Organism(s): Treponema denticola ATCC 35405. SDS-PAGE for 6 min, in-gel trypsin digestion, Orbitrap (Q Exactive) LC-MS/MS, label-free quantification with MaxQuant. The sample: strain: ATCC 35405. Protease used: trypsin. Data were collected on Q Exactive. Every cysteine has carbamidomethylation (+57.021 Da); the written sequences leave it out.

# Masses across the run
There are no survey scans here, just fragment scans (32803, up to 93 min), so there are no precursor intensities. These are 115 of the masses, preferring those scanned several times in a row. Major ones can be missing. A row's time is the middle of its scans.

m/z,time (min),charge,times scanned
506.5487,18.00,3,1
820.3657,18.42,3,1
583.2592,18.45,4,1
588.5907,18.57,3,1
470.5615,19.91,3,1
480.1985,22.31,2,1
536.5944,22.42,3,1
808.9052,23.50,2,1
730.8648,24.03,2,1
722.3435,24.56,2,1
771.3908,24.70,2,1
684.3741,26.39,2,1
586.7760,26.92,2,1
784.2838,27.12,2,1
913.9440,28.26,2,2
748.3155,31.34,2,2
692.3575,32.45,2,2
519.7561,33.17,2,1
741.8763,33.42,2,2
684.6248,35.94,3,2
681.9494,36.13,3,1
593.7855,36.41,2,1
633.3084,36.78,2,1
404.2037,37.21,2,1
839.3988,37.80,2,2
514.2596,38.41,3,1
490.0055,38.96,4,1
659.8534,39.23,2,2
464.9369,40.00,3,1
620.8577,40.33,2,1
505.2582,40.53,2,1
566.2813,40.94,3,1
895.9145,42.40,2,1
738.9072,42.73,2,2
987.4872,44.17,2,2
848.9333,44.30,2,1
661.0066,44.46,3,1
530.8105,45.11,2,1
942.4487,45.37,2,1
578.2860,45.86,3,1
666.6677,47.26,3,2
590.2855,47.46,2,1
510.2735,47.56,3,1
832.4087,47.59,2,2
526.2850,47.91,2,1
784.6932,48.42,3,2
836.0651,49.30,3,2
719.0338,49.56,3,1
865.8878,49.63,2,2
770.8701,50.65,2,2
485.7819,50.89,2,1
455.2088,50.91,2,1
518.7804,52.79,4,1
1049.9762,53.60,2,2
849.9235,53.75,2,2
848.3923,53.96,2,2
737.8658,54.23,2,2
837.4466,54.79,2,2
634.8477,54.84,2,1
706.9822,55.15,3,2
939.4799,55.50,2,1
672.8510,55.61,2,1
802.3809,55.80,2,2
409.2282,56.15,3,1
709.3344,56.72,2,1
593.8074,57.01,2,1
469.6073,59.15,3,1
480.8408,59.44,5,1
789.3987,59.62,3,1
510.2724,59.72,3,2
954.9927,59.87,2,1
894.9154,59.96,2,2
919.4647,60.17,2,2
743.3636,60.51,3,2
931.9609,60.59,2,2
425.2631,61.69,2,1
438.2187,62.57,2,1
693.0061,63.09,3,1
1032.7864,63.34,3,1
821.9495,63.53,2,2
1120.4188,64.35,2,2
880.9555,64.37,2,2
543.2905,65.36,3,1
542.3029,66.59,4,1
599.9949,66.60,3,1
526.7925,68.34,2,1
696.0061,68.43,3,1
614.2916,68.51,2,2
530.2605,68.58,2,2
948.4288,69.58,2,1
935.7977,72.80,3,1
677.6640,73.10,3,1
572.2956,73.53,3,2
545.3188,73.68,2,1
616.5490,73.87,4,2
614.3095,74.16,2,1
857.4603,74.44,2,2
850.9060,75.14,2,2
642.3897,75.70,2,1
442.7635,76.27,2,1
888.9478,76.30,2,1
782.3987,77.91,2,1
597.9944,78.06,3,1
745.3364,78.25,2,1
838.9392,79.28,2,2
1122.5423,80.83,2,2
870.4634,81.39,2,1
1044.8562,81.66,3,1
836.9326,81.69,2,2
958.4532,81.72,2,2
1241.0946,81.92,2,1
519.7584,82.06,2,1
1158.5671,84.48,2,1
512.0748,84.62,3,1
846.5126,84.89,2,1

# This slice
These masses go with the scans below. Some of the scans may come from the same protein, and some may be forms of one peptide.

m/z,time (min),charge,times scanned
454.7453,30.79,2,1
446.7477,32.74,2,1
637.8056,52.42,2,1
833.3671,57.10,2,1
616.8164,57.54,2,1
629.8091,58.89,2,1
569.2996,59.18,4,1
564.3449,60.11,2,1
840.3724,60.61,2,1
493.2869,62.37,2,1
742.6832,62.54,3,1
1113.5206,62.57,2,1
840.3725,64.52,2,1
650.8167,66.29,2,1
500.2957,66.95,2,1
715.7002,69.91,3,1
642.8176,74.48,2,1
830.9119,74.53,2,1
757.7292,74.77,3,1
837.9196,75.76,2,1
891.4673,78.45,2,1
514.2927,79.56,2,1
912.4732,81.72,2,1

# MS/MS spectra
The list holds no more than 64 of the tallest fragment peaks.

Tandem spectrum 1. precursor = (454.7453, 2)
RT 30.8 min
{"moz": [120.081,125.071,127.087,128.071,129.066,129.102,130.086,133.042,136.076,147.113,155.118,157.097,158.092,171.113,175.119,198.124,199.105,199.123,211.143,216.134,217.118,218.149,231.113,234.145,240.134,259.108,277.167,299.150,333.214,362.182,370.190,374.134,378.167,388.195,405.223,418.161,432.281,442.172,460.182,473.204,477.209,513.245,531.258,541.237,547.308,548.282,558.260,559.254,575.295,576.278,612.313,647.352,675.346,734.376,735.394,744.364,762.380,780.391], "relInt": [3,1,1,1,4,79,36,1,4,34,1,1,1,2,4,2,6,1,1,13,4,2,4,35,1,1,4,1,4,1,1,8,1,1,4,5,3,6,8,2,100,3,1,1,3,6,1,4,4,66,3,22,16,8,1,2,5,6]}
Best hit: (ac)-RYDVVSK [highly likely]
From: Cytoplasmic filament protein A (cfpA, Q73PF7)
Identified fragments:
* 129.102 = y1-H2O
* 130.086 = y1-NH3
* 136.076 = imm. Y
* 147.113 = y1
* 216.134 = y2-H2O
* 217.118 = y2-NH3
* 234.145 = y2
* 333.214 = y3
* 362.182 = b2
* 378.167 = internal-YDV
* 432.281 = y4
* 460.182 = b3-NH3
* 477.209 = b3
* 547.308 = y5
* 548.282 = a4
* 559.254 = b4-NH3
* 576.278 = b4
* 647.352 = a5
* 675.346 = b5
* 744.364 = b6-H2O
* 762.380 = b6

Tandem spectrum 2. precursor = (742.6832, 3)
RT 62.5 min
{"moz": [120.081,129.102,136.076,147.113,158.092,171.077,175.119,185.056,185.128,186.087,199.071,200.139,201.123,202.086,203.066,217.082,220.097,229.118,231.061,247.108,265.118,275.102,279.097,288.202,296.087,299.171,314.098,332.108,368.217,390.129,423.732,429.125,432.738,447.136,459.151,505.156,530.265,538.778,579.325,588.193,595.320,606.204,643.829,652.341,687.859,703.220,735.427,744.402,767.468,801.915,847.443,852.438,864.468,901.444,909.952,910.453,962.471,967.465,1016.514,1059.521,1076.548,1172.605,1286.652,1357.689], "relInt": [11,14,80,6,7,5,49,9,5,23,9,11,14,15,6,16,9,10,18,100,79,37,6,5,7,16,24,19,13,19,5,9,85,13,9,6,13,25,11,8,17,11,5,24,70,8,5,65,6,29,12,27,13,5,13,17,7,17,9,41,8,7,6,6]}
Best hit: EYDDTDIANLPDERYQIR [almost certain]
From: Cytoplasmic filament protein A (cfpA, Q73PF7)
Identified fragments:
* 136.076 = imm. Y
* 158.092 = y1-NH3
* 175.119 = y1
* 185.128 = internal-IA
* 186.087 = internal-AN
* 199.071 = internal-DT-H2O
* 201.123 = internal-DI-CO
* 203.066 = internal-DD-CO
* 217.082 = internal-DT
* 229.118 = internal-DI
* 231.061 = internal-DD
* 265.118 = a2
* 275.102 = b2-H2O
* 279.097 = internal-YD
* 288.202 = y2
* 299.171 = internal-IAN
* 314.098 = internal-DDT-H2O
* 332.108 = internal-DDT
* 368.217 = y5^2
* 390.129 = b3-H2O
* 423.732 = y6-H2O^2
* 432.738 = y6^2
* 447.136 = internal-DDTD
* 505.156 = b4-H2O
* 530.265 = y8-NH3^2
* 538.778 = y8^2
* 579.325 = y4
* 595.320 = y9^2
* 606.204 = b5-H2O
* 643.829 = y10-NH3^2
* 652.341 = y10^2
* 687.859 = y11^2
* 735.427 = y5
* 744.402 = y12^2
* 801.915 = y13^2
* 847.443 = y6-NH3
* 852.438 = y14^2
* 864.468 = y6
* 901.444 = y15-NH3^2
* 909.952 = y15^2
* 910.453 = y15^2+i
* 962.471 = y7-NH3
* 967.465 = y16^2
* 1059.521 = y8-NH3
* 1076.548 = y8
* 1172.605 = y9-NH3
* 1286.652 = y10-NH3
* 1357.689 = y11-NH3

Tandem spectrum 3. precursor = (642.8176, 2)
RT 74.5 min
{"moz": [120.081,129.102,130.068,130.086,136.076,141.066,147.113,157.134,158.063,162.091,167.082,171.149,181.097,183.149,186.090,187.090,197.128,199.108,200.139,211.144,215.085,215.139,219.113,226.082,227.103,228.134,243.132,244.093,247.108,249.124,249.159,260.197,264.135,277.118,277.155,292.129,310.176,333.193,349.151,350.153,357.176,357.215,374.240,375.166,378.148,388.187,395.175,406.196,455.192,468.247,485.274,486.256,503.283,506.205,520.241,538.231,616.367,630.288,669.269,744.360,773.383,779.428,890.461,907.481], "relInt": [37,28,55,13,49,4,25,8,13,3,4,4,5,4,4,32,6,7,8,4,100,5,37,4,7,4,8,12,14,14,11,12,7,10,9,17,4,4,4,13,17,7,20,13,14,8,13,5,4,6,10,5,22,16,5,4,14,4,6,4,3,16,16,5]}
Best hit: (+26)-MGYQYIENLK [highly likely]
From: Cytoplasmic filament protein A (cfpA, Q73PF7)
Identified fragments:
* 129.102 = y1-H2O
* 130.068 = a1
* 130.086 = y1-NH3
* 136.076 = imm. Y
* 147.113 = y1
* 158.063 = b1
* 187.090 = a2
* 200.139 = internal-NL-CO
* 215.085 = b2
* 215.139 = internal-IE-CO
* 226.082 = internal-EN-H2O
* 228.134 = internal-NL
* 243.132 = internal-IE
* 244.093 = internal-EN
* 249.159 = internal-YI-CO
* 260.197 = y2
* 264.135 = internal-YQ-CO
* 277.155 = internal-YI
* 292.129 = internal-YQ
* 349.151 = internal-GYQ
* 350.153 = a3
* 357.176 = internal-IEN
* 357.215 = y3-NH3
* 374.240 = y3
* 378.148 = b3
* 388.187 = internal-YIE-H2O
* 406.196 = internal-YIE
* 455.192 = internal-YQY
* 485.274 = y4-H2O
* 486.256 = y4-NH3
* 503.283 = y4
* 506.205 = b4
* 520.241 = internal-YIEN
* 616.367 = y5
* 669.269 = b5
* 779.428 = y6
* 890.461 = y7-NH3
* 907.481 = y7

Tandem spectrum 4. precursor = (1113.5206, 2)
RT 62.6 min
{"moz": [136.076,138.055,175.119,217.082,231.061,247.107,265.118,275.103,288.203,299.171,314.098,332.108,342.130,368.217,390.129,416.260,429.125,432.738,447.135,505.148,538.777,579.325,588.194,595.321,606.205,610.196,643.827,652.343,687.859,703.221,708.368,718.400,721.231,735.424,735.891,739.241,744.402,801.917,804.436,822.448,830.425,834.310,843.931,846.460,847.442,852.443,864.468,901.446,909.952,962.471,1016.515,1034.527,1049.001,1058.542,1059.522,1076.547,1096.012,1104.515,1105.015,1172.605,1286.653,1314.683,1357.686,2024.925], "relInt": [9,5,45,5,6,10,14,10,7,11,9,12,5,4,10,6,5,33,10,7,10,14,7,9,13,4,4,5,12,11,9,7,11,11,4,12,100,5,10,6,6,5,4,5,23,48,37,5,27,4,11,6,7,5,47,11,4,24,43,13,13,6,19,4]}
Same neutral mass as scan 2, in a different charge state and at about the same time. The peaks in common include scan 2's y8, y9^2, y10^2, y11^2, y12^2, y13^2, y14^2 and y15^2.
Best hit: EYDDTDIANLPDERYQIR [almost certain]
From: Cytoplasmic filament protein A (cfpA, Q73PF7)
Identified fragments:
* 136.076 = imm. Y
* 175.119 = y1
* 217.082 = internal-DT
* 231.061 = internal-DD
* 265.118 = a2
* 275.103 = b2-H2O
* 288.203 = y2
* 299.171 = internal-IAN
* 314.098 = internal-DDT-H2O
* 332.108 = internal-DDT
* 342.130 = internal-PDE
* 390.129 = b3-H2O
* 416.260 = y3
* 447.135 = internal-DDTD
* 579.325 = y4
* 595.321 = y9^2
* 606.205 = b5-H2O
* 643.827 = y10-NH3^2
* 652.343 = y10^2
* 687.859 = y11^2
* 718.400 = y5-NH3
* 721.231 = b6-H2O
* 735.424 = y5
* 735.891 = y12-NH3^2
* 739.241 = b6
* 744.402 = y12^2
* 801.917 = y13^2
* 834.310 = b7-H2O
* 843.931 = y14-NH3^2
* 846.460 = y6-H2O
* 847.442 = y6-NH3
* 852.443 = y14^2
* 864.468 = y6
* 901.446 = y15-NH3^2
* 909.952 = y15^2
* 962.471 = y7-NH3
* 1049.001 = y17^2
* 1058.542 = y8-H2O
* 1059.522 = y8-NH3
* 1076.547 = y8
* 1104.515 = p-H2O^2
* 1105.015 = p-NH3^2
* 1172.605 = y9-NH3
* 1286.653 = y10-NH3
* 1357.686 = y11-NH3

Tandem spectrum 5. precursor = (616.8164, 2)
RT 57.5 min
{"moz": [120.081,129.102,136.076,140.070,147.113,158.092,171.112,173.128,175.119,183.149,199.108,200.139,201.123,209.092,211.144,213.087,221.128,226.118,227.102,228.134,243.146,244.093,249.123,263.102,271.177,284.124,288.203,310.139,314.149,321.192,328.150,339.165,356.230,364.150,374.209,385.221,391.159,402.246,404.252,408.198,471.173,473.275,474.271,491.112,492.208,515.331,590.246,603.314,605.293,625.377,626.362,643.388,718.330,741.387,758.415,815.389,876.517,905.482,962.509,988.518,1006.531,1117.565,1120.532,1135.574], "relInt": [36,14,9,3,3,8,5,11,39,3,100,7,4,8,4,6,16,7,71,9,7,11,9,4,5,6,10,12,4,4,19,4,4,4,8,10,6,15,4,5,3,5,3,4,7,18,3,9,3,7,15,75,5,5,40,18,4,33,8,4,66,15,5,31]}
Best hit: PETFDQLNIR [almost certain]
From: Cytoplasmic filament protein A (cfpA, Q73PF7)
Identified fragments:
* 120.081 = imm. F
* 158.092 = y1-NH3
* 175.119 = y1
* 199.108 = a2
* 200.139 = internal-LN-CO
* 209.092 = b2-H2O
* 221.128 = internal-TF-CO
* 227.102 = b2
* 228.134 = internal-LN
* 244.093 = internal-DQ
* 249.123 = internal-TF
* 263.102 = internal-FD
* 271.177 = y2-NH3
* 288.203 = y2
* 310.139 = b3-H2O
* 328.150 = b3
* 364.150 = internal-TFD
* 385.221 = y3-NH3
* 391.159 = internal-FDQ
* 402.246 = y3
* 492.208 = internal-TFDQ
* 515.331 = y4
* 590.246 = b5
* 626.362 = y5-NH3
* 643.388 = y5
* 741.387 = y6-NH3
* 758.415 = y6
* 905.482 = y7
* 988.518 = y8-H2O
* 1006.531 = y8
* 1117.565 = y9-H2O
* 1135.574 = y9

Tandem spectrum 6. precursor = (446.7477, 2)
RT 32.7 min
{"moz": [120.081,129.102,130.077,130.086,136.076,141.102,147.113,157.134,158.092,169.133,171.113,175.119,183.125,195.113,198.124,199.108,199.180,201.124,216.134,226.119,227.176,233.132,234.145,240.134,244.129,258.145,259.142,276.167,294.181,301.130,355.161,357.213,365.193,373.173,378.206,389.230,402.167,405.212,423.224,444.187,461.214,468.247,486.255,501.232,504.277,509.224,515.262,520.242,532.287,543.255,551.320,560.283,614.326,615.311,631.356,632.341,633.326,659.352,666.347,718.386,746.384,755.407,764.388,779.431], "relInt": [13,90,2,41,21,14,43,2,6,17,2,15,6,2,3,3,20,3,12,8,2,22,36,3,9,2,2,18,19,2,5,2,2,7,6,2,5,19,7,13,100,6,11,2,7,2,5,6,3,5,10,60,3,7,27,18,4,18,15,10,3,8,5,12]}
Relative to scan 1, the neutral mass is about 16.00 Da lighter. Recurring here: that scan's y1 and y2. Shifted by that mass: scan 1's b3 to 461.214, b4 to 560.283, b5 to 659.352, b6 to 746.384.
Best hit: (+26)-RYDVVSK [highly likely]
From: Cytoplasmic filament protein A (cfpA, Q73PF7)
Identified fragments:
* 129.102 = y1-H2O
* 130.086 = y1-NH3
* 136.076 = imm. Y
* 147.113 = y1
* 183.125 = b1
* 216.134 = y2-H2O
* 234.145 = y2
* 444.187 = b3-NH3
* 461.214 = b3
* 532.287 = a4
* 543.255 = b4-NH3
* 560.283 = b4
* 631.356 = a5
* 659.352 = b5
* 718.386 = a6
* 746.384 = b6

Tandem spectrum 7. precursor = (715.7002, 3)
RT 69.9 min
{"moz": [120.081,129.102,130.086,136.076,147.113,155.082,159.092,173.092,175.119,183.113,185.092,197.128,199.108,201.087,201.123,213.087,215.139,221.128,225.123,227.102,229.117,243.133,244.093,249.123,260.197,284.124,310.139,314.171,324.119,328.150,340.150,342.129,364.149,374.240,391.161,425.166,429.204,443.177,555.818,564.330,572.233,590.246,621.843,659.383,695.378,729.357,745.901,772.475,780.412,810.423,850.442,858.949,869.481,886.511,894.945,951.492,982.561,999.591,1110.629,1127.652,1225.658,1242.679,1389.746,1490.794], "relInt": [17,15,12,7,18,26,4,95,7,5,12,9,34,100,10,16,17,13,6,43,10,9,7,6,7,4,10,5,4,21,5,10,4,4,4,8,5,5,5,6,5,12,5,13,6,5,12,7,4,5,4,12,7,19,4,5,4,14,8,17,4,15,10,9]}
Best hit: AEIDPETFDQLNIRENIK [almost certain]
From: Cytoplasmic filament protein A (cfpA, Q73PF7)
Identified fragments:
* 120.081 = imm. F
* 129.102 = y1-H2O
* 130.086 = y1-NH3
* 147.113 = y1
* 173.092 = a2
* 185.092 = internal-DP-CO
* 199.108 = internal-PE-CO
* 201.087 = b2
* 201.123 = internal-ID-CO
* 213.087 = internal-DP
* 215.139 = internal-EI-CO
* 221.128 = internal-TF-CO
* 225.123 = internal-EI-H2O
* 227.102 = internal-PE
* 229.117 = internal-ID
* 243.133 = internal-EI
* 244.093 = internal-DQ
* 249.123 = internal-TF
* 260.197 = y2
* 310.139 = internal-PET-H2O
* 314.171 = b3
* 324.119 = internal-DPE-H2O
* 328.150 = internal-PET
* 342.129 = internal-DPE
* 364.149 = internal-TFD
* 374.240 = y3
* 391.161 = internal-FDQ
* 443.177 = internal-DPET
* 555.818 = y9-NH3^2
* 564.330 = y9^2
* 590.246 = internal-PETFD
* 621.843 = y10^2
* 659.383 = y5
* 695.378 = y11^2
* 745.901 = y12^2
* 810.423 = y13^2
* 850.442 = y14-NH3^2
* 858.949 = y14^2
* 869.481 = y7-NH3
* 886.511 = y7
* 982.561 = y8-NH3
* 999.591 = y8
* 1110.629 = y9-NH3
* 1127.652 = y9
* 1225.658 = y10-NH3
* 1242.679 = y10
* 1389.746 = y11
* 1490.794 = y12

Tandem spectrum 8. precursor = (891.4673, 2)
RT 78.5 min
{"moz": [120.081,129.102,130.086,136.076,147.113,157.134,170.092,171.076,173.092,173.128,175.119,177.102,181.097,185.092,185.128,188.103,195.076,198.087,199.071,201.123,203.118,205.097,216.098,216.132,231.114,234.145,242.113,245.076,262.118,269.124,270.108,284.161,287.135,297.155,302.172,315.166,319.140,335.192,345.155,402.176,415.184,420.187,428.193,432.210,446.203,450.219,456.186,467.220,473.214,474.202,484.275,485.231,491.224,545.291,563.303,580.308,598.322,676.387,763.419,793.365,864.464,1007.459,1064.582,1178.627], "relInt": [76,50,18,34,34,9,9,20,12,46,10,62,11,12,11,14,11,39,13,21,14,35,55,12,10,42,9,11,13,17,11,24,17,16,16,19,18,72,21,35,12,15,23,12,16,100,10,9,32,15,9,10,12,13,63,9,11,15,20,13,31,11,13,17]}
Best hit: GFNTAINSITSILDTSK [almost certain]
From: Cytoplasmic filament protein A (cfpA, Q73PF7)
Identified fragments:
* 120.081 = imm. F
* 129.102 = y1-H2O
* 130.086 = y1-NH3
* 147.113 = y1
* 157.134 = internal-AI-CO
* 173.092 = internal-TA
* 173.128 = internal-SI-CO
* 177.102 = a2
* 185.128 = internal-AI
* 188.103 = internal-NT-CO
* 198.087 = internal-NT-H2O
* 201.123 = internal-SI
* 205.097 = b2
* 216.098 = internal-NT
* 216.132 = y2-H2O
* 234.145 = y2
* 262.118 = internal-FN
* 269.124 = internal-NTA-H2O
* 284.161 = internal-SIT-H2O
* 287.135 = internal-NTA
* 297.155 = internal-INS-H2O
* 302.172 = internal-SIT
* 315.166 = internal-INS
* 319.140 = b3
* 335.192 = y3
* 402.176 = b4-H2O
* 420.187 = b4
* 432.210 = y4-H2O
* 450.219 = y4
* 473.214 = b5-H2O
* 474.202 = b5-NH3
* 491.224 = b5
* 545.291 = y5-H2O
* 563.303 = y5
* 676.387 = y6
* 763.419 = y7
* 864.464 = y8
* 1064.582 = y10
* 1178.627 = y11

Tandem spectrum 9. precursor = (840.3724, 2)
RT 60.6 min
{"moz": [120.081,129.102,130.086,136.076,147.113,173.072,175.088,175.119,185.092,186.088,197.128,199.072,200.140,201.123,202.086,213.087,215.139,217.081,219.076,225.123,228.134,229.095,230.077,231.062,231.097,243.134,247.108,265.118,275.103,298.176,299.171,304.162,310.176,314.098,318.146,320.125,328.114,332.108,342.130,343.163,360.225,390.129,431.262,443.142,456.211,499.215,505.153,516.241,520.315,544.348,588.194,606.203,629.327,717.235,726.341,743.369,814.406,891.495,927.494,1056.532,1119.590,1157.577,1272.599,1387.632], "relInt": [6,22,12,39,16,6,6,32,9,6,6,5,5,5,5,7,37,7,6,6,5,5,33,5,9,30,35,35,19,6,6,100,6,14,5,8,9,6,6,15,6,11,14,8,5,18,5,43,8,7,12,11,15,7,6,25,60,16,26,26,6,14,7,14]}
Best hit: unassigned

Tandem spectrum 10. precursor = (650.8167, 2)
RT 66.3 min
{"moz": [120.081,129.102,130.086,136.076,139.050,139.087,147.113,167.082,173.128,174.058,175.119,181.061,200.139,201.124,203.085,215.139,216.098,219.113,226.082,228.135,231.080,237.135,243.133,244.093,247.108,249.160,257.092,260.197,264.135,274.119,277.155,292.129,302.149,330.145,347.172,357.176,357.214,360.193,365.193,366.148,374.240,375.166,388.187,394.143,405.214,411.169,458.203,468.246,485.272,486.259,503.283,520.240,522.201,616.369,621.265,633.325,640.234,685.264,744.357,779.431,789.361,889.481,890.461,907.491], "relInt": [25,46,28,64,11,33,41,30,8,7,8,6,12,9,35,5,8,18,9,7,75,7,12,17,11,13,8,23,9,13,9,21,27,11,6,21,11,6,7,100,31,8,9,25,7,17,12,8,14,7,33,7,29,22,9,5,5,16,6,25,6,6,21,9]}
Compared with scan 3, this peptide measures about 16.00 Da heavier. Recurring here: that scan's y1, y2, y3, y4, y5, y6 and y7. Moved by the same mass: that scan's b1 to 174.058, b2 to 231.080, b3 to 394.143, b4 to 522.201, b5 to 685.264.
Best hit: (+26)-M(ox)GYQYIENLK [highly likely]
From: Cytoplasmic filament protein A (cfpA, Q73PF7)
Identified fragments:
* 129.102 = y1-H2O
* 130.086 = y1-NH3
* 136.076 = imm. Y
* 147.113 = y1
* 167.082 = b2-CH4SO
* 174.058 = b1
* 200.139 = internal-NL-CO
* 203.085 = a2
* 215.139 = internal-IE-CO
* 216.098 = internal-EN-CO
* 226.082 = internal-EN-H2O
* 228.135 = internal-NL
* 231.080 = b2
* 243.133 = internal-IE
* 244.093 = internal-EN
* 249.160 = internal-YI-CO
* 260.197 = y2
* 264.135 = internal-YQ-CO
* 277.155 = internal-YI
* 292.129 = internal-YQ
* 330.145 = b3-CH4SO
* 357.176 = internal-IEN
* 357.214 = y3-NH3
* 366.148 = a3
* 374.240 = y3
* 394.143 = b3
* 405.214 = internal-QYI
* 458.203 = b4-CH4SO
* 485.272 = y4-H2O
* 486.259 = y4-NH3
* 503.283 = y4
* 520.240 = internal-YIEN
* 522.201 = b4
* 616.369 = y5
* 621.265 = b5-CH4SO
* 685.264 = b5
* 779.431 = y6
* 889.481 = y7-H2O
* 890.461 = y7-NH3
* 907.491 = y7

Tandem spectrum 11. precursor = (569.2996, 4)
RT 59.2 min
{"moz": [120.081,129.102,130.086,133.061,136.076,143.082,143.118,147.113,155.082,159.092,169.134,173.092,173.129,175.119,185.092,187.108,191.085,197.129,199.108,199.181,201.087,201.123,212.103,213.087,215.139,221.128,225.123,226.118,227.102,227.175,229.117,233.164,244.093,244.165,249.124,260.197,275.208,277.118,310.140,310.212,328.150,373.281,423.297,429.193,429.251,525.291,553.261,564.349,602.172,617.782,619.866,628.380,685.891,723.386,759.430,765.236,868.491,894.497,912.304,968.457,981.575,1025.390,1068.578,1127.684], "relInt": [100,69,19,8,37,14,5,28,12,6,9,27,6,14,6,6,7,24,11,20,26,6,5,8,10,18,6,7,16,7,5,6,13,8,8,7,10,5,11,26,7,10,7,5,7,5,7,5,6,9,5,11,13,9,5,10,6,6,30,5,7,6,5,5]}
Best hit: AEIDPETFDQLNIRENIKK selected as M+1 [highly likely]
From: Cytoplasmic filament protein A (cfpA, Q73PF7)
Identified fragments:
* 120.081 = imm. F
* 129.102 = y1-H2O
* 130.086 = y1-NH3
* 147.113 = y1
* 173.092 = a2
* 201.087 = b2
* 275.208 = y2
* 310.140 = internal-PET-H2O
* 328.150 = internal-PET
* 429.193 = b4
* 564.349 = y9^2
* 619.866 = y10-NH3^2
* 628.380 = y10^2
* 685.891 = y11^2
* 759.430 = y12^2
* 1127.684 = y9

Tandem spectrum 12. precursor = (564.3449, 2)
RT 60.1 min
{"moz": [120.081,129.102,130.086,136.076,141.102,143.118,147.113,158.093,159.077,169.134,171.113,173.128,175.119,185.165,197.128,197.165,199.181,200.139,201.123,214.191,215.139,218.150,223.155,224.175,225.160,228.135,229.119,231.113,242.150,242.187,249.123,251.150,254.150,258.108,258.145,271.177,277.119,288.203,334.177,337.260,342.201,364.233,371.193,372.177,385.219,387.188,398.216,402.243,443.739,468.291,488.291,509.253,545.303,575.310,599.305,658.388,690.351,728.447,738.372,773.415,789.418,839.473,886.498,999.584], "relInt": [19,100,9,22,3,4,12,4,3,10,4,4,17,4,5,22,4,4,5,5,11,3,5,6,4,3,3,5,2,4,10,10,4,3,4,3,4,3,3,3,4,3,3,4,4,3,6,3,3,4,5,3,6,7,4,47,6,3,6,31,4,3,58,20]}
Best hit: KIIDLE(me)NIR [highly likely]
From: Cytoplasmic filament protein A (cfpA, Q73PF7)
Identified fragments:
* 158.093 = y1-NH3
* 175.119 = y1
* 214.191 = a2
* 224.175 = b2-H2O
* 225.160 = b2-NH3
* 242.187 = b2
* 271.177 = y2-NH3
* 288.203 = y2
* 337.260 = b3-H2O
* 342.201 = internal-IID
* 371.193 = internal-LE(me)N
* 372.177 = internal-DLE(me)
* 385.219 = y3-NH3
* 402.243 = y3
* 545.303 = y4
* 658.388 = y5
* 773.415 = y6
* 886.498 = y7
* 999.584 = y8

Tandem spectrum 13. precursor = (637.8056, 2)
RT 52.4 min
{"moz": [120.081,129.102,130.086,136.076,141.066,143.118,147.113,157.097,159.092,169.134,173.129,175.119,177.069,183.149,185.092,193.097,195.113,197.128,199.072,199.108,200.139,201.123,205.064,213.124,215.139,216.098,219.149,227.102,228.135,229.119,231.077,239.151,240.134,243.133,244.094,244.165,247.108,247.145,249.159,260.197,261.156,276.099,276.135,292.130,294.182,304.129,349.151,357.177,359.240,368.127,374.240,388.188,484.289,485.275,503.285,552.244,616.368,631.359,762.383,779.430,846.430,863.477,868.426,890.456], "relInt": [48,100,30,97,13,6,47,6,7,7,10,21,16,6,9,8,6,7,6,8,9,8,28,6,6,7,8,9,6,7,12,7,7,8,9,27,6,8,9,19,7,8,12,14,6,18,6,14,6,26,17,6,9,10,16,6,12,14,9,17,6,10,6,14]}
Relative to scan 10, the neutral mass is about 26.02 Da lighter. Recurring here: that scan's y1, y2, y3, y4, y5 and y6. Moved by the same mass: scan 10's b2 to 205.064, b3 to 368.127.
Best hit: M(ox)GYQYIENLK [almost certain]
From: Cytoplasmic filament protein A (cfpA, Q73PF7)
Identified fragments:
* 129.102 = y1-H2O
* 130.086 = y1-NH3
* 136.076 = imm. Y
* 141.066 = b2-CH4SO
* 147.113 = y1
* 177.069 = a2
* 205.064 = b2
* 260.197 = y2
* 304.129 = b3-CH4SO
* 349.151 = internal-GYQ
* 357.177 = internal-IEN
* 368.127 = b3
* 374.240 = y3
* 485.275 = y4-H2O
* 503.285 = y4
* 616.368 = y5
* 779.430 = y6
* 890.456 = y7-NH3

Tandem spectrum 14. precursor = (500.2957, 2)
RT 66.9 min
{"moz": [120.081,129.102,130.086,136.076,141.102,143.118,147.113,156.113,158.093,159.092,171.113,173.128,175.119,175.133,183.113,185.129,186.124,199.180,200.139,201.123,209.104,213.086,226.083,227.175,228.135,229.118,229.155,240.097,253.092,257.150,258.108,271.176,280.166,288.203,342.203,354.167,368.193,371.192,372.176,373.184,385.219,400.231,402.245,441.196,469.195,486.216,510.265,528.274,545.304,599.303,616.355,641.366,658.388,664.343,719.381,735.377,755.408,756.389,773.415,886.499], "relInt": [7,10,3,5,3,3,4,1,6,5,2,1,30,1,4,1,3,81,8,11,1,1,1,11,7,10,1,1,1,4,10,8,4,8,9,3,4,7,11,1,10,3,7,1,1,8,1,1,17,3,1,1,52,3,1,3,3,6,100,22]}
Against scan 12, the neutral mass is about 128.10 Da lighter. Shared peaks include scan 12's y1, y2, y3, y4, y5, y6 and y7.
Best hit: IIDLE(me)NIR [highly likely]
From: Cytoplasmic filament protein A (cfpA, Q73PF7)
Identified fragments:
* 158.093 = y1-NH3
* 175.119 = y1
* 199.180 = a2
* 200.139 = internal-NI-CO
* 201.123 = internal-ID-CO
* 227.175 = b2
* 228.135 = internal-NI
* 229.118 = internal-ID
* 229.155 = internal-LE(me)-CO
* 240.097 = internal-E(me)N-H2O
* 257.150 = internal-LE(me)
* 258.108 = internal-E(me)N
* 271.176 = y2-NH3
* 288.203 = y2
* 342.203 = b3
* 354.167 = internal-DLE(me)-H2O
* 371.192 = internal-LE(me)N
* 372.176 = internal-DLE(me)
* 385.219 = y3-NH3
* 402.245 = y3
* 486.216 = internal-DLE(me)N
* 528.274 = y4-NH3
* 545.304 = y4
* 641.366 = y5-NH3
* 658.388 = y5
* 755.408 = y6-H2O
* 756.389 = y6-NH3
* 773.415 = y6
* 886.499 = y7

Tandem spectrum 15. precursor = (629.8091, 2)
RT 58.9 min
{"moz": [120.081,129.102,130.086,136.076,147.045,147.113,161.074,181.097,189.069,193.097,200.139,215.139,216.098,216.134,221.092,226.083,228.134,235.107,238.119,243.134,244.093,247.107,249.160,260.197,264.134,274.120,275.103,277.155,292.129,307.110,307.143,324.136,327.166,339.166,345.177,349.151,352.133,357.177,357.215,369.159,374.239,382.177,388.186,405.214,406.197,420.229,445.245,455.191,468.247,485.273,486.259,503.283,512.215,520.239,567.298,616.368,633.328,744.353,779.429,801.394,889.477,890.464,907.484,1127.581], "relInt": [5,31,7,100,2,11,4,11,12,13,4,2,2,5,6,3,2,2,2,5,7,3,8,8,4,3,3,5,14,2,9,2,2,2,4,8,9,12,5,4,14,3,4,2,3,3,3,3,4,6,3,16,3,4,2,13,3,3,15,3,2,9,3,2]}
Relative to scan 13, the neutral mass is about 15.99 Da lighter. Recurring here: scan 13's y1, y2, y3, y4, y5 and y6. Shifted by that mass: that scan's b2 to 189.069, b3 to 352.133.
Best hit: MGYQYIENLK [almost certain]
From: Cytoplasmic filament protein A (cfpA, Q73PF7)
Identified fragments:
* 129.102 = y1-H2O
* 130.086 = y1-NH3
* 136.076 = imm. Y
* 147.113 = y1
* 161.074 = a2
* 189.069 = b2
* 193.097 = internal-GY-CO
* 200.139 = internal-NL-CO
* 215.139 = internal-IE-CO
* 216.098 = internal-EN-CO
* 221.092 = internal-GY
* 226.083 = internal-EN-H2O
* 228.134 = internal-NL
* 243.134 = internal-IE
* 244.093 = internal-EN
* 249.160 = internal-YI-CO
* 260.197 = y2
* 264.134 = internal-YQ-CO
* 277.155 = internal-YI
* 292.129 = internal-YQ
* 324.136 = a3
* 339.166 = internal-IEN-H2O
* 349.151 = internal-GYQ
* 352.133 = b3
* 357.177 = internal-IEN
* 357.215 = y3-NH3
* 374.239 = y3
* 388.186 = internal-YIE-H2O
* 405.214 = internal-QYI
* 406.197 = internal-YIE
* 445.245 = y7-H2O^2
* 455.191 = internal-YQY
* 485.273 = y4-H2O
* 486.259 = y4-NH3
* 503.283 = y4
* 512.215 = internal-GYQY
* 520.239 = internal-YIEN
* 616.368 = y5
* 779.429 = y6
* 889.477 = y7-H2O
* 890.464 = y7-NH3
* 907.484 = y7
* 1127.581 = y9
Likely also present: SKEISFFLCK/2 at m/z 629.83, with b2 216.134, y2 307.143, b3 345.177, y3 420.229, y4 567.298, y6 801.394

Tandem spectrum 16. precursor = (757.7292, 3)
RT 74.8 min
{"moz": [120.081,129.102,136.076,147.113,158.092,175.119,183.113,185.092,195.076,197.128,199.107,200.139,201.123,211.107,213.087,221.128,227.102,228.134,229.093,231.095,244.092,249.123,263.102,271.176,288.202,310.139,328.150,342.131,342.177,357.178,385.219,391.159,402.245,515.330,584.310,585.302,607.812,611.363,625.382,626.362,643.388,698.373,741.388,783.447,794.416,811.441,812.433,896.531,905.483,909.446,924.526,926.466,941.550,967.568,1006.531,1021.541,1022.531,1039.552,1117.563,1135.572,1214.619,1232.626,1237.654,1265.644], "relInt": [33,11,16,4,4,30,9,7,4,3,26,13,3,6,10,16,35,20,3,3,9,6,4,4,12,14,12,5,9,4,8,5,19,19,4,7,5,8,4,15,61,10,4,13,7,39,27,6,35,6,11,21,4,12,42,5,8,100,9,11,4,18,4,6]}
Against scan 5, this peptide measures about 1038.55 Da heavier. Shared peaks include that scan's y1, y2, y3, y4, y5, y7, y8 and y9. Shifted by that mass: scan 5's b2 to 1265.644 (b11 here).
Best hit: INNLRAEIDPETFDQLNIR [almost certain]
From: Cytoplasmic filament protein A (cfpA, Q73PF7)
Identified fragments:
* 120.081 = imm. F
* 158.092 = y1-NH3
* 175.119 = y1
* 185.092 = internal-DP-CO
* 199.107 = internal-PE-CO
* 200.139 = a2
* 211.107 = b2-NH3
* 213.087 = internal-DP
* 221.128 = internal-TF-CO
* 227.102 = internal-PE
* 228.134 = b2
* 229.093 = internal-NN
* 231.095 = internal-ET
* 244.092 = internal-DQ
* 249.123 = internal-TF
* 263.102 = internal-FD
* 271.176 = y2-NH3
* 288.202 = y2
* 310.139 = internal-PET-H2O
* 328.150 = internal-PET
* 342.131 = internal-DPE
* 342.177 = b3
* 357.178 = internal-DQL
* 385.219 = y3-NH3
* 391.159 = internal-FDQ
* 402.245 = y3
* 515.330 = y4
* 607.812 = y10-H2O^2
* 611.363 = b5
* 626.362 = y5-NH3
* 643.388 = y5
* 741.388 = y6-NH3
* 783.447 = a7
* 794.416 = b7-NH3
* 811.441 = b7
* 896.531 = a8
* 905.483 = y7
* 924.526 = b8
* 926.466 = b16-H2O^2
* 1006.531 = y8
* 1021.541 = b9-H2O
* 1022.531 = y17^2
* 1039.552 = b9
* 1117.563 = y9-H2O
* 1135.572 = y9
* 1214.619 = y10-H2O
* 1232.626 = y10
* 1237.654 = a11
* 1265.644 = b11

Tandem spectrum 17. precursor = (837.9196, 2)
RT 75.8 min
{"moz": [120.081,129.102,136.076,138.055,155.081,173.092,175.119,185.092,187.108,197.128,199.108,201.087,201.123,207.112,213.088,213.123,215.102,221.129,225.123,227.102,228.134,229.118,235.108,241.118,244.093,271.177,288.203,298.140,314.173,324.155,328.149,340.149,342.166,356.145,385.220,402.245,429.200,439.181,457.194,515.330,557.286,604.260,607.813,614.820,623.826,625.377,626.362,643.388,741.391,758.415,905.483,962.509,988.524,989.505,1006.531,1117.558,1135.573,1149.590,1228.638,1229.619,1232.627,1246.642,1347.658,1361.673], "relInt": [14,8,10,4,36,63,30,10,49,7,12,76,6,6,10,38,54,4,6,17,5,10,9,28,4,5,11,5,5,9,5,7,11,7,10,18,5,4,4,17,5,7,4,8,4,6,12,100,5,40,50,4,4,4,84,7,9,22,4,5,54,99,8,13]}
Relative to scan 5, this peptide measures about 442.21 Da heavier. Recurring here: scan 5's y1, y2, y3, y4, y5, y6, y7 and y8.
Best hit: AEIDPE(me)TFDQLNIR [highly likely]
From: Cytoplasmic filament protein A (cfpA, Q73PF7)
Identified fragments:
* 120.081 = imm. F
* 173.092 = a2
* 175.119 = y1
* 185.092 = internal-DP-CO
* 201.087 = b2
* 201.123 = internal-ID-CO
* 213.088 = internal-DP
* 213.123 = internal-PE(me)-CO
* 228.134 = internal-LN
* 229.118 = internal-ID
* 241.118 = internal-PE(me)
* 244.093 = internal-DQ
* 271.177 = y2-NH3
* 288.203 = y2
* 314.173 = b3
* 324.155 = internal-PE(me)T-H2O
* 342.166 = internal-PE(me)T
* 356.145 = internal-DPE(me)
* 385.220 = y3-NH3
* 402.245 = y3
* 429.200 = b4
* 457.194 = internal-DPE(me)T
* 515.330 = y4
* 604.260 = internal-PE(me)TFD
* 614.820 = y10-H2O^2
* 623.826 = y10^2
* 626.362 = y5-NH3
* 643.388 = y5
* 741.391 = y6-NH3
* 758.415 = y6
* 905.483 = y7
* 988.524 = y8-H2O
* 989.505 = y8-NH3
* 1006.531 = y8
* 1149.590 = y9
* 1228.638 = y10-H2O
* 1229.619 = y10-NH3
* 1246.642 = y10
* 1361.673 = y11

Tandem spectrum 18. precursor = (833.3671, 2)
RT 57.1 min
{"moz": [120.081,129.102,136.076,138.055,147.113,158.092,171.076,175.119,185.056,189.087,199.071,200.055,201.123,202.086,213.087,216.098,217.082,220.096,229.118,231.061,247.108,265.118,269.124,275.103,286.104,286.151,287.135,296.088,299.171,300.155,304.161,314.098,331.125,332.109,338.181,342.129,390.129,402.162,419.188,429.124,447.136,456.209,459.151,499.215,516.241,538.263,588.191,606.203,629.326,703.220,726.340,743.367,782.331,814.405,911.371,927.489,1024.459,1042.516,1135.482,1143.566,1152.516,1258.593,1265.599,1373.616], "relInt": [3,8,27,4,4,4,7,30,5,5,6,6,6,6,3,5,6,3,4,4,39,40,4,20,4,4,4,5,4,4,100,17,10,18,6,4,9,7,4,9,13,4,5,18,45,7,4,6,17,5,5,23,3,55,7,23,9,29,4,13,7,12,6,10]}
Relative to scan 4, the neutral mass is about 560.31 Da lighter. Recurring here: that scan's y1. Moved by the same mass: scan 4's y6 to 304.161 (y2 here), y8 to 516.241 (y4 here).
Best hit: EYDDTDIANLPDER [almost certain]
From: Cytoplasmic filament protein A (cfpA, Q73PF7)
Identified fragments:
* 136.076 = imm. Y
* 158.092 = y1-NH3
* 175.119 = y1
* 189.087 = internal-DT-CO
* 199.071 = internal-DT-H2O
* 201.123 = internal-DI-CO
* 213.087 = internal-PD
* 217.082 = internal-DT
* 229.118 = internal-DI
* 231.061 = internal-DD
* 265.118 = a2
* 275.103 = b2-H2O
* 286.151 = y2-H2O
* 287.135 = y2-NH3
* 299.171 = internal-IAN
* 300.155 = internal-DIA
* 304.161 = y2
* 314.098 = internal-DDT-H2O
* 332.109 = internal-DDT
* 342.129 = internal-PDE
* 390.129 = b3-H2O
* 402.162 = y3-NH3
* 419.188 = y3
* 447.136 = internal-DDTD
* 499.215 = y4-NH3
* 516.241 = y4
* 606.203 = b5-H2O
* 629.326 = y5
* 726.340 = y6-NH3
* 743.367 = y6
* 814.405 = y7
* 927.489 = y8
* 1042.516 = y9
* 1143.566 = y10
* 1258.593 = y11
* 1373.616 = y12

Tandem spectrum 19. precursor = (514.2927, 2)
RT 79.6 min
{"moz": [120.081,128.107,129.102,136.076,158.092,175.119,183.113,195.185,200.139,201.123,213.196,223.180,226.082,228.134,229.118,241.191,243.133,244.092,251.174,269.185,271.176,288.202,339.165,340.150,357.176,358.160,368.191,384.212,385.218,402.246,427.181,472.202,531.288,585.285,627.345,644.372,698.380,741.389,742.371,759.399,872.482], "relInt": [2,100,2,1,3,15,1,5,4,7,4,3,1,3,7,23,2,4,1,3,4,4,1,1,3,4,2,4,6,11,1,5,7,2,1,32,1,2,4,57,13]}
Relative to scan 14, the neutral mass is about 27.99 Da heavier. Recurring here: scan 14's y1, y2 and y3.
Best hit: (ac)-IIDLENIR [highly likely]
From: Cytoplasmic filament protein A (cfpA, Q73PF7)
Identified fragments:
* 128.107 = a1
* 158.092 = y1-NH3
* 175.119 = y1
* 200.139 = internal-NI-CO
* 201.123 = internal-ID-CO
* 226.082 = internal-EN-H2O
* 228.134 = internal-NI
* 229.118 = internal-ID
* 241.191 = a2
* 243.133 = internal-LE
* 244.092 = internal-EN
* 251.174 = b2-H2O
* 269.185 = b2
* 271.176 = y2-NH3
* 288.202 = y2
* 339.165 = internal-LEN-H2O
* 340.150 = internal-DLE-H2O
* 357.176 = internal-LEN
* 358.160 = internal-DLE
* 384.212 = b3
* 385.218 = y3-NH3
* 402.246 = y3
* 472.202 = internal-DLEN
* 531.288 = y4
* 627.345 = y5-NH3
* 644.372 = y5
* 741.389 = y6-H2O
* 742.371 = y6-NH3
* 759.399 = y6
* 872.482 = y7

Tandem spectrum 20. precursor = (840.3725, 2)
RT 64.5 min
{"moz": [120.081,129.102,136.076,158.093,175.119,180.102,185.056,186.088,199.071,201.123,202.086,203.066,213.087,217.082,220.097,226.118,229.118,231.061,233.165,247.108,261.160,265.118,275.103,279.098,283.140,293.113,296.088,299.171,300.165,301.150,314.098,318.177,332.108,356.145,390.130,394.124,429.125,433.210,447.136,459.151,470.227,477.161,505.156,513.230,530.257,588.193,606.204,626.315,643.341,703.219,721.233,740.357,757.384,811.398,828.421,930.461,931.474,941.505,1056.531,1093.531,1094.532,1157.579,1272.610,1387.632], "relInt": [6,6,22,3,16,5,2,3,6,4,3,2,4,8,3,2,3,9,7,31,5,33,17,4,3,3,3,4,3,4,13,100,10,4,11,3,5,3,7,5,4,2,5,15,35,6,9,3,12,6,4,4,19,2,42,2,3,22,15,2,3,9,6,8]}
Compared with scan 18, the neutral mass is about 14.01 Da heavier. The peaks in common include scan 18's y1. Moved by the same mass: scan 18's y2 to 318.177, y4 to 530.257, y5 to 643.341, y6 to 757.384, y7 to 828.421.
Best hit: EYDDTDIANLPDE(me)R [highly likely]
From: Cytoplasmic filament protein A (cfpA, Q73PF7)
Identified fragments:
* 136.076 = imm. Y
* 158.093 = y1-NH3
* 175.119 = y1
* 186.088 = internal-AN
* 199.071 = internal-DT-H2O
* 201.123 = internal-DI-CO
* 203.066 = internal-DD-CO
* 213.087 = internal-PD
* 217.082 = internal-DT
* 229.118 = internal-DI
* 231.061 = internal-DD
* 265.118 = a2
* 275.103 = b2-H2O
* 279.098 = internal-YD
* 293.113 = b2
* 299.171 = internal-IAN
* 300.165 = y2-H2O
* 301.150 = y2-NH3
* 314.098 = internal-DDT-H2O
* 318.177 = y2
* 332.108 = internal-DDT
* 356.145 = internal-PDE(me)
* 390.130 = b3-H2O
* 394.124 = internal-YDD
* 447.136 = internal-DDTD
* 505.156 = b4-H2O
* 513.230 = y4-NH3
* 530.257 = y4
* 606.204 = b5-H2O
* 626.315 = y5-NH3
* 643.341 = y5
* 721.233 = b6-H2O
* 740.357 = y6-NH3
* 757.384 = y6
* 811.398 = y7-NH3
* 828.421 = y7
* 941.505 = y8
* 1056.531 = y9
* 1157.579 = y10
* 1272.610 = y11
* 1387.632 = y12

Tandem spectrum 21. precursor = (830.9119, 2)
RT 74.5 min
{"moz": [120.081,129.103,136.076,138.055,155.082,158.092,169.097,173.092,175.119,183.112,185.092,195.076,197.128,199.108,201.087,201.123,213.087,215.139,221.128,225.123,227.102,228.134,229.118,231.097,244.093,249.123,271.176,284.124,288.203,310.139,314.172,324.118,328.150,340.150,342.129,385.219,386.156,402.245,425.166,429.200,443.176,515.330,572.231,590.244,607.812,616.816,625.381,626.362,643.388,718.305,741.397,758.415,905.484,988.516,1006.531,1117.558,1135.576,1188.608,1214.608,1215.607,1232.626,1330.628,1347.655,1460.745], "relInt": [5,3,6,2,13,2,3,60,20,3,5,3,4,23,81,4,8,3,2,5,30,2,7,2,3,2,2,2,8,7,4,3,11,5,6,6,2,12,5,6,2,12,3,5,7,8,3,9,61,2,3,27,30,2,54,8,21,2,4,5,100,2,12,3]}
Relative to scan 17, this peptide measures about 14.02 Da lighter. Shared peaks include scan 17's y1, y2, y3, y4, y5, y6, y7 and y8. Shifted by that mass, divided by the ion's charge: scan 17's y9 to 1135.576, y10 to 1232.626, y10^2 to 616.816, y11 to 1347.655.
Best hit: AEIDPETFDQLNIR [almost certain]
From: Cytoplasmic filament protein A (cfpA, Q73PF7)
Identified fragments:
* 120.081 = imm. F
* 158.092 = y1-NH3
* 173.092 = a2
* 175.119 = y1
* 185.092 = internal-DP-CO
* 199.108 = internal-PE-CO
* 201.087 = b2
* 201.123 = internal-ID-CO
* 213.087 = internal-DP
* 221.128 = internal-TF-CO
* 227.102 = internal-PE
* 228.134 = internal-LN
* 229.118 = internal-ID
* 231.097 = internal-ET
* 244.093 = internal-DQ
* 249.123 = internal-TF
* 271.176 = y2-NH3
* 288.203 = y2
* 310.139 = internal-PET-H2O
* 314.172 = b3
* 324.118 = internal-DPE-H2O
* 328.150 = internal-PET
* 342.129 = internal-DPE
* 385.219 = y3-NH3
* 402.245 = y3
* 429.200 = b4
* 443.176 = internal-DPET
* 515.330 = y4
* 590.244 = internal-PETFD
* 607.812 = y10-H2O^2
* 616.816 = y10^2
* 626.362 = y5-NH3
* 643.388 = y5
* 718.305 = internal-PETFDQ
* 758.415 = y6
* 905.484 = y7
* 988.516 = y8-H2O
* 1006.531 = y8
* 1117.558 = y9-H2O
* 1135.576 = y9
* 1214.608 = y10-H2O
* 1215.607 = y10-NH3
* 1232.626 = y10
* 1330.628 = y11-NH3
* 1347.655 = y11
* 1460.745 = y12

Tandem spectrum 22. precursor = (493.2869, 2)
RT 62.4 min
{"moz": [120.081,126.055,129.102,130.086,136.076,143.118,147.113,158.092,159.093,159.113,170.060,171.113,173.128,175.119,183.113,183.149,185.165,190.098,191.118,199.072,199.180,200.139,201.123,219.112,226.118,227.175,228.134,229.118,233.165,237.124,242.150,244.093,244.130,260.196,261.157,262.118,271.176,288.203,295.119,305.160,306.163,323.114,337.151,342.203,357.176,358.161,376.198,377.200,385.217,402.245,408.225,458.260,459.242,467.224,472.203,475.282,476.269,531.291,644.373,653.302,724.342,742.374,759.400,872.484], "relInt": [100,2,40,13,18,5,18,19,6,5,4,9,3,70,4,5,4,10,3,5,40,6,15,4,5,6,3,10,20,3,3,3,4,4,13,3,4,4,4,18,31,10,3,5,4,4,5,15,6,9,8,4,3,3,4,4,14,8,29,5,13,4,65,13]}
Against scan 14, the neutral mass is about 14.02 Da lighter. The peaks in common include that scan's b2, b3, y1, y2 and y3. Moved by the same mass: that scan's y4 to 531.291, y5 to 644.373, y6 to 759.400, y7 to 872.484.
Best hit: IIDLENIR [highly likely]
From: Cytoplasmic filament protein A (cfpA, Q73PF7)
Identified fragments:
* 158.092 = y1-NH3
* 175.119 = y1
* 199.180 = a2
* 227.175 = b2
* 271.176 = y2-NH3
* 288.203 = y2
* 342.203 = b3
* 357.176 = internal-LEN
* 358.161 = internal-DLE
* 385.217 = y3-NH3
* 402.245 = y3
* 472.203 = internal-DLEN
* 531.291 = y4
* 644.373 = y5
* 742.374 = y6-NH3
* 759.400 = y6
* 872.484 = y7

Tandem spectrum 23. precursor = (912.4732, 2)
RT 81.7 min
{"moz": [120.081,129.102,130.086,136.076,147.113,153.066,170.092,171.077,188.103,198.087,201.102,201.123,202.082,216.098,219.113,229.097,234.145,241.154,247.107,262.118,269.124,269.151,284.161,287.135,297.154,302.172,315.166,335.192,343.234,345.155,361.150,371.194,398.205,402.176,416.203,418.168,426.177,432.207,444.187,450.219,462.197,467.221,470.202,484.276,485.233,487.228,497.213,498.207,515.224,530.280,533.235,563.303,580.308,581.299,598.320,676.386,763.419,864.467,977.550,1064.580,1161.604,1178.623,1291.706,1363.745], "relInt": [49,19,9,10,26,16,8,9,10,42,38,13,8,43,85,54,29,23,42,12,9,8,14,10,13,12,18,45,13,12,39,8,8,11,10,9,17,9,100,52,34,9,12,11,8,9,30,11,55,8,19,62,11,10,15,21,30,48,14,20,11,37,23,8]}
Against scan 8, this peptide measures about 42.01 Da heavier. Shared peaks include scan 8's y3, y4, y5, y6, y7, y8, y10 and y11. Moved by the same mass: scan 8's b2 to 247.107, b3 to 361.150, b4 to 462.197, b5 to 533.235.
Best hit: (ac)-GFNTAINSITSILDTSK [highly likely]
From: Cytoplasmic filament protein A (cfpA, Q73PF7)
Identified fragments:
* 120.081 = imm. F
* 129.102 = y1-H2O
* 130.086 = y1-NH3
* 147.113 = y1
* 188.103 = internal-NT-CO
* 198.087 = internal-NT-H2O
* 201.123 = internal-SI
* 202.082 = internal-NS
* 216.098 = internal-NT
* 219.113 = a2
* 229.097 = b2-H2O
* 234.145 = y2
* 247.107 = b2
* 262.118 = internal-FN
* 269.124 = internal-NTA-H2O
* 284.161 = internal-SIT-H2O
* 287.135 = internal-NTA
* 297.154 = internal-INS-H2O
* 302.172 = internal-SIT
* 315.166 = internal-INS
* 335.192 = y3
* 361.150 = b3
* 432.207 = y4-H2O
* 444.187 = b4-H2O
* 450.219 = y4
* 462.197 = b4
* 515.224 = b5-H2O
* 533.235 = b5
* 563.303 = y5
* 581.299 = y11-NH3^2
* 676.386 = y6
* 763.419 = y7
* 864.467 = y8
* 977.550 = y9
* 1064.580 = y10
* 1161.604 = y11-NH3
* 1178.623 = y11
* 1291.706 = y12

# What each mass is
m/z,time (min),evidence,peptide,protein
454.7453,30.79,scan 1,(ac)-RYDVVSK,cfpA
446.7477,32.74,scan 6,(+26)-RYDVVSK,cfpA
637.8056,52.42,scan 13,M(ox)GYQYIENLK,cfpA
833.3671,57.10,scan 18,EYDDTDIANLPDER,cfpA
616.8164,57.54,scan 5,PETFDQLNIR,cfpA
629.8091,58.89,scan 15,MGYQYIENLK,cfpA
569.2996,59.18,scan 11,AEIDPETFDQLNIRENIKK selected as M+1,cfpA
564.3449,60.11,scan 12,KIIDLE(me)NIR,cfpA
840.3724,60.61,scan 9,no label,-
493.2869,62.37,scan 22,IIDLENIR,cfpA
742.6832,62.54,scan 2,EYDDTDIANLPDERYQIR,cfpA
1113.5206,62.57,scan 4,EYDDTDIANLPDERYQIR,cfpA
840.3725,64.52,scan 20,EYDDTDIANLPDE(me)R,cfpA
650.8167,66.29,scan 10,(+26)-M(ox)GYQYIENLK,cfpA
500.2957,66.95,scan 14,IIDLE(me)NIR,cfpA
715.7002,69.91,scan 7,AEIDPETFDQLNIRENIK,cfpA
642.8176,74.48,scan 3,(+26)-MGYQYIENLK,cfpA
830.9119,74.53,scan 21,AEIDPETFDQLNIR,cfpA
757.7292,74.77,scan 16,INNLRAEIDPETFDQLNIR,cfpA
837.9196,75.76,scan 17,AEIDPE(me)TFDQLNIR,cfpA
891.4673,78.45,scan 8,GFNTAINSITSILDTSK,cfpA
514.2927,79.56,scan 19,(ac)-IIDLENIR,cfpA
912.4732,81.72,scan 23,(ac)-GFNTAINSITSILDTSK,cfpA

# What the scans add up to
- Scans 1, 2, 3, 4, 5, 6, 7, 8, 10, 11, 12, 13, 14, 15, 16, 17, 18, 19, 20, 21, 22 and 23: 12 peptides of Cytoplasmic filament protein A (cfpA, Q73PF7). These scans cover residues 291-297, 303-334, 337-363 and 372-389 of its 682 residues.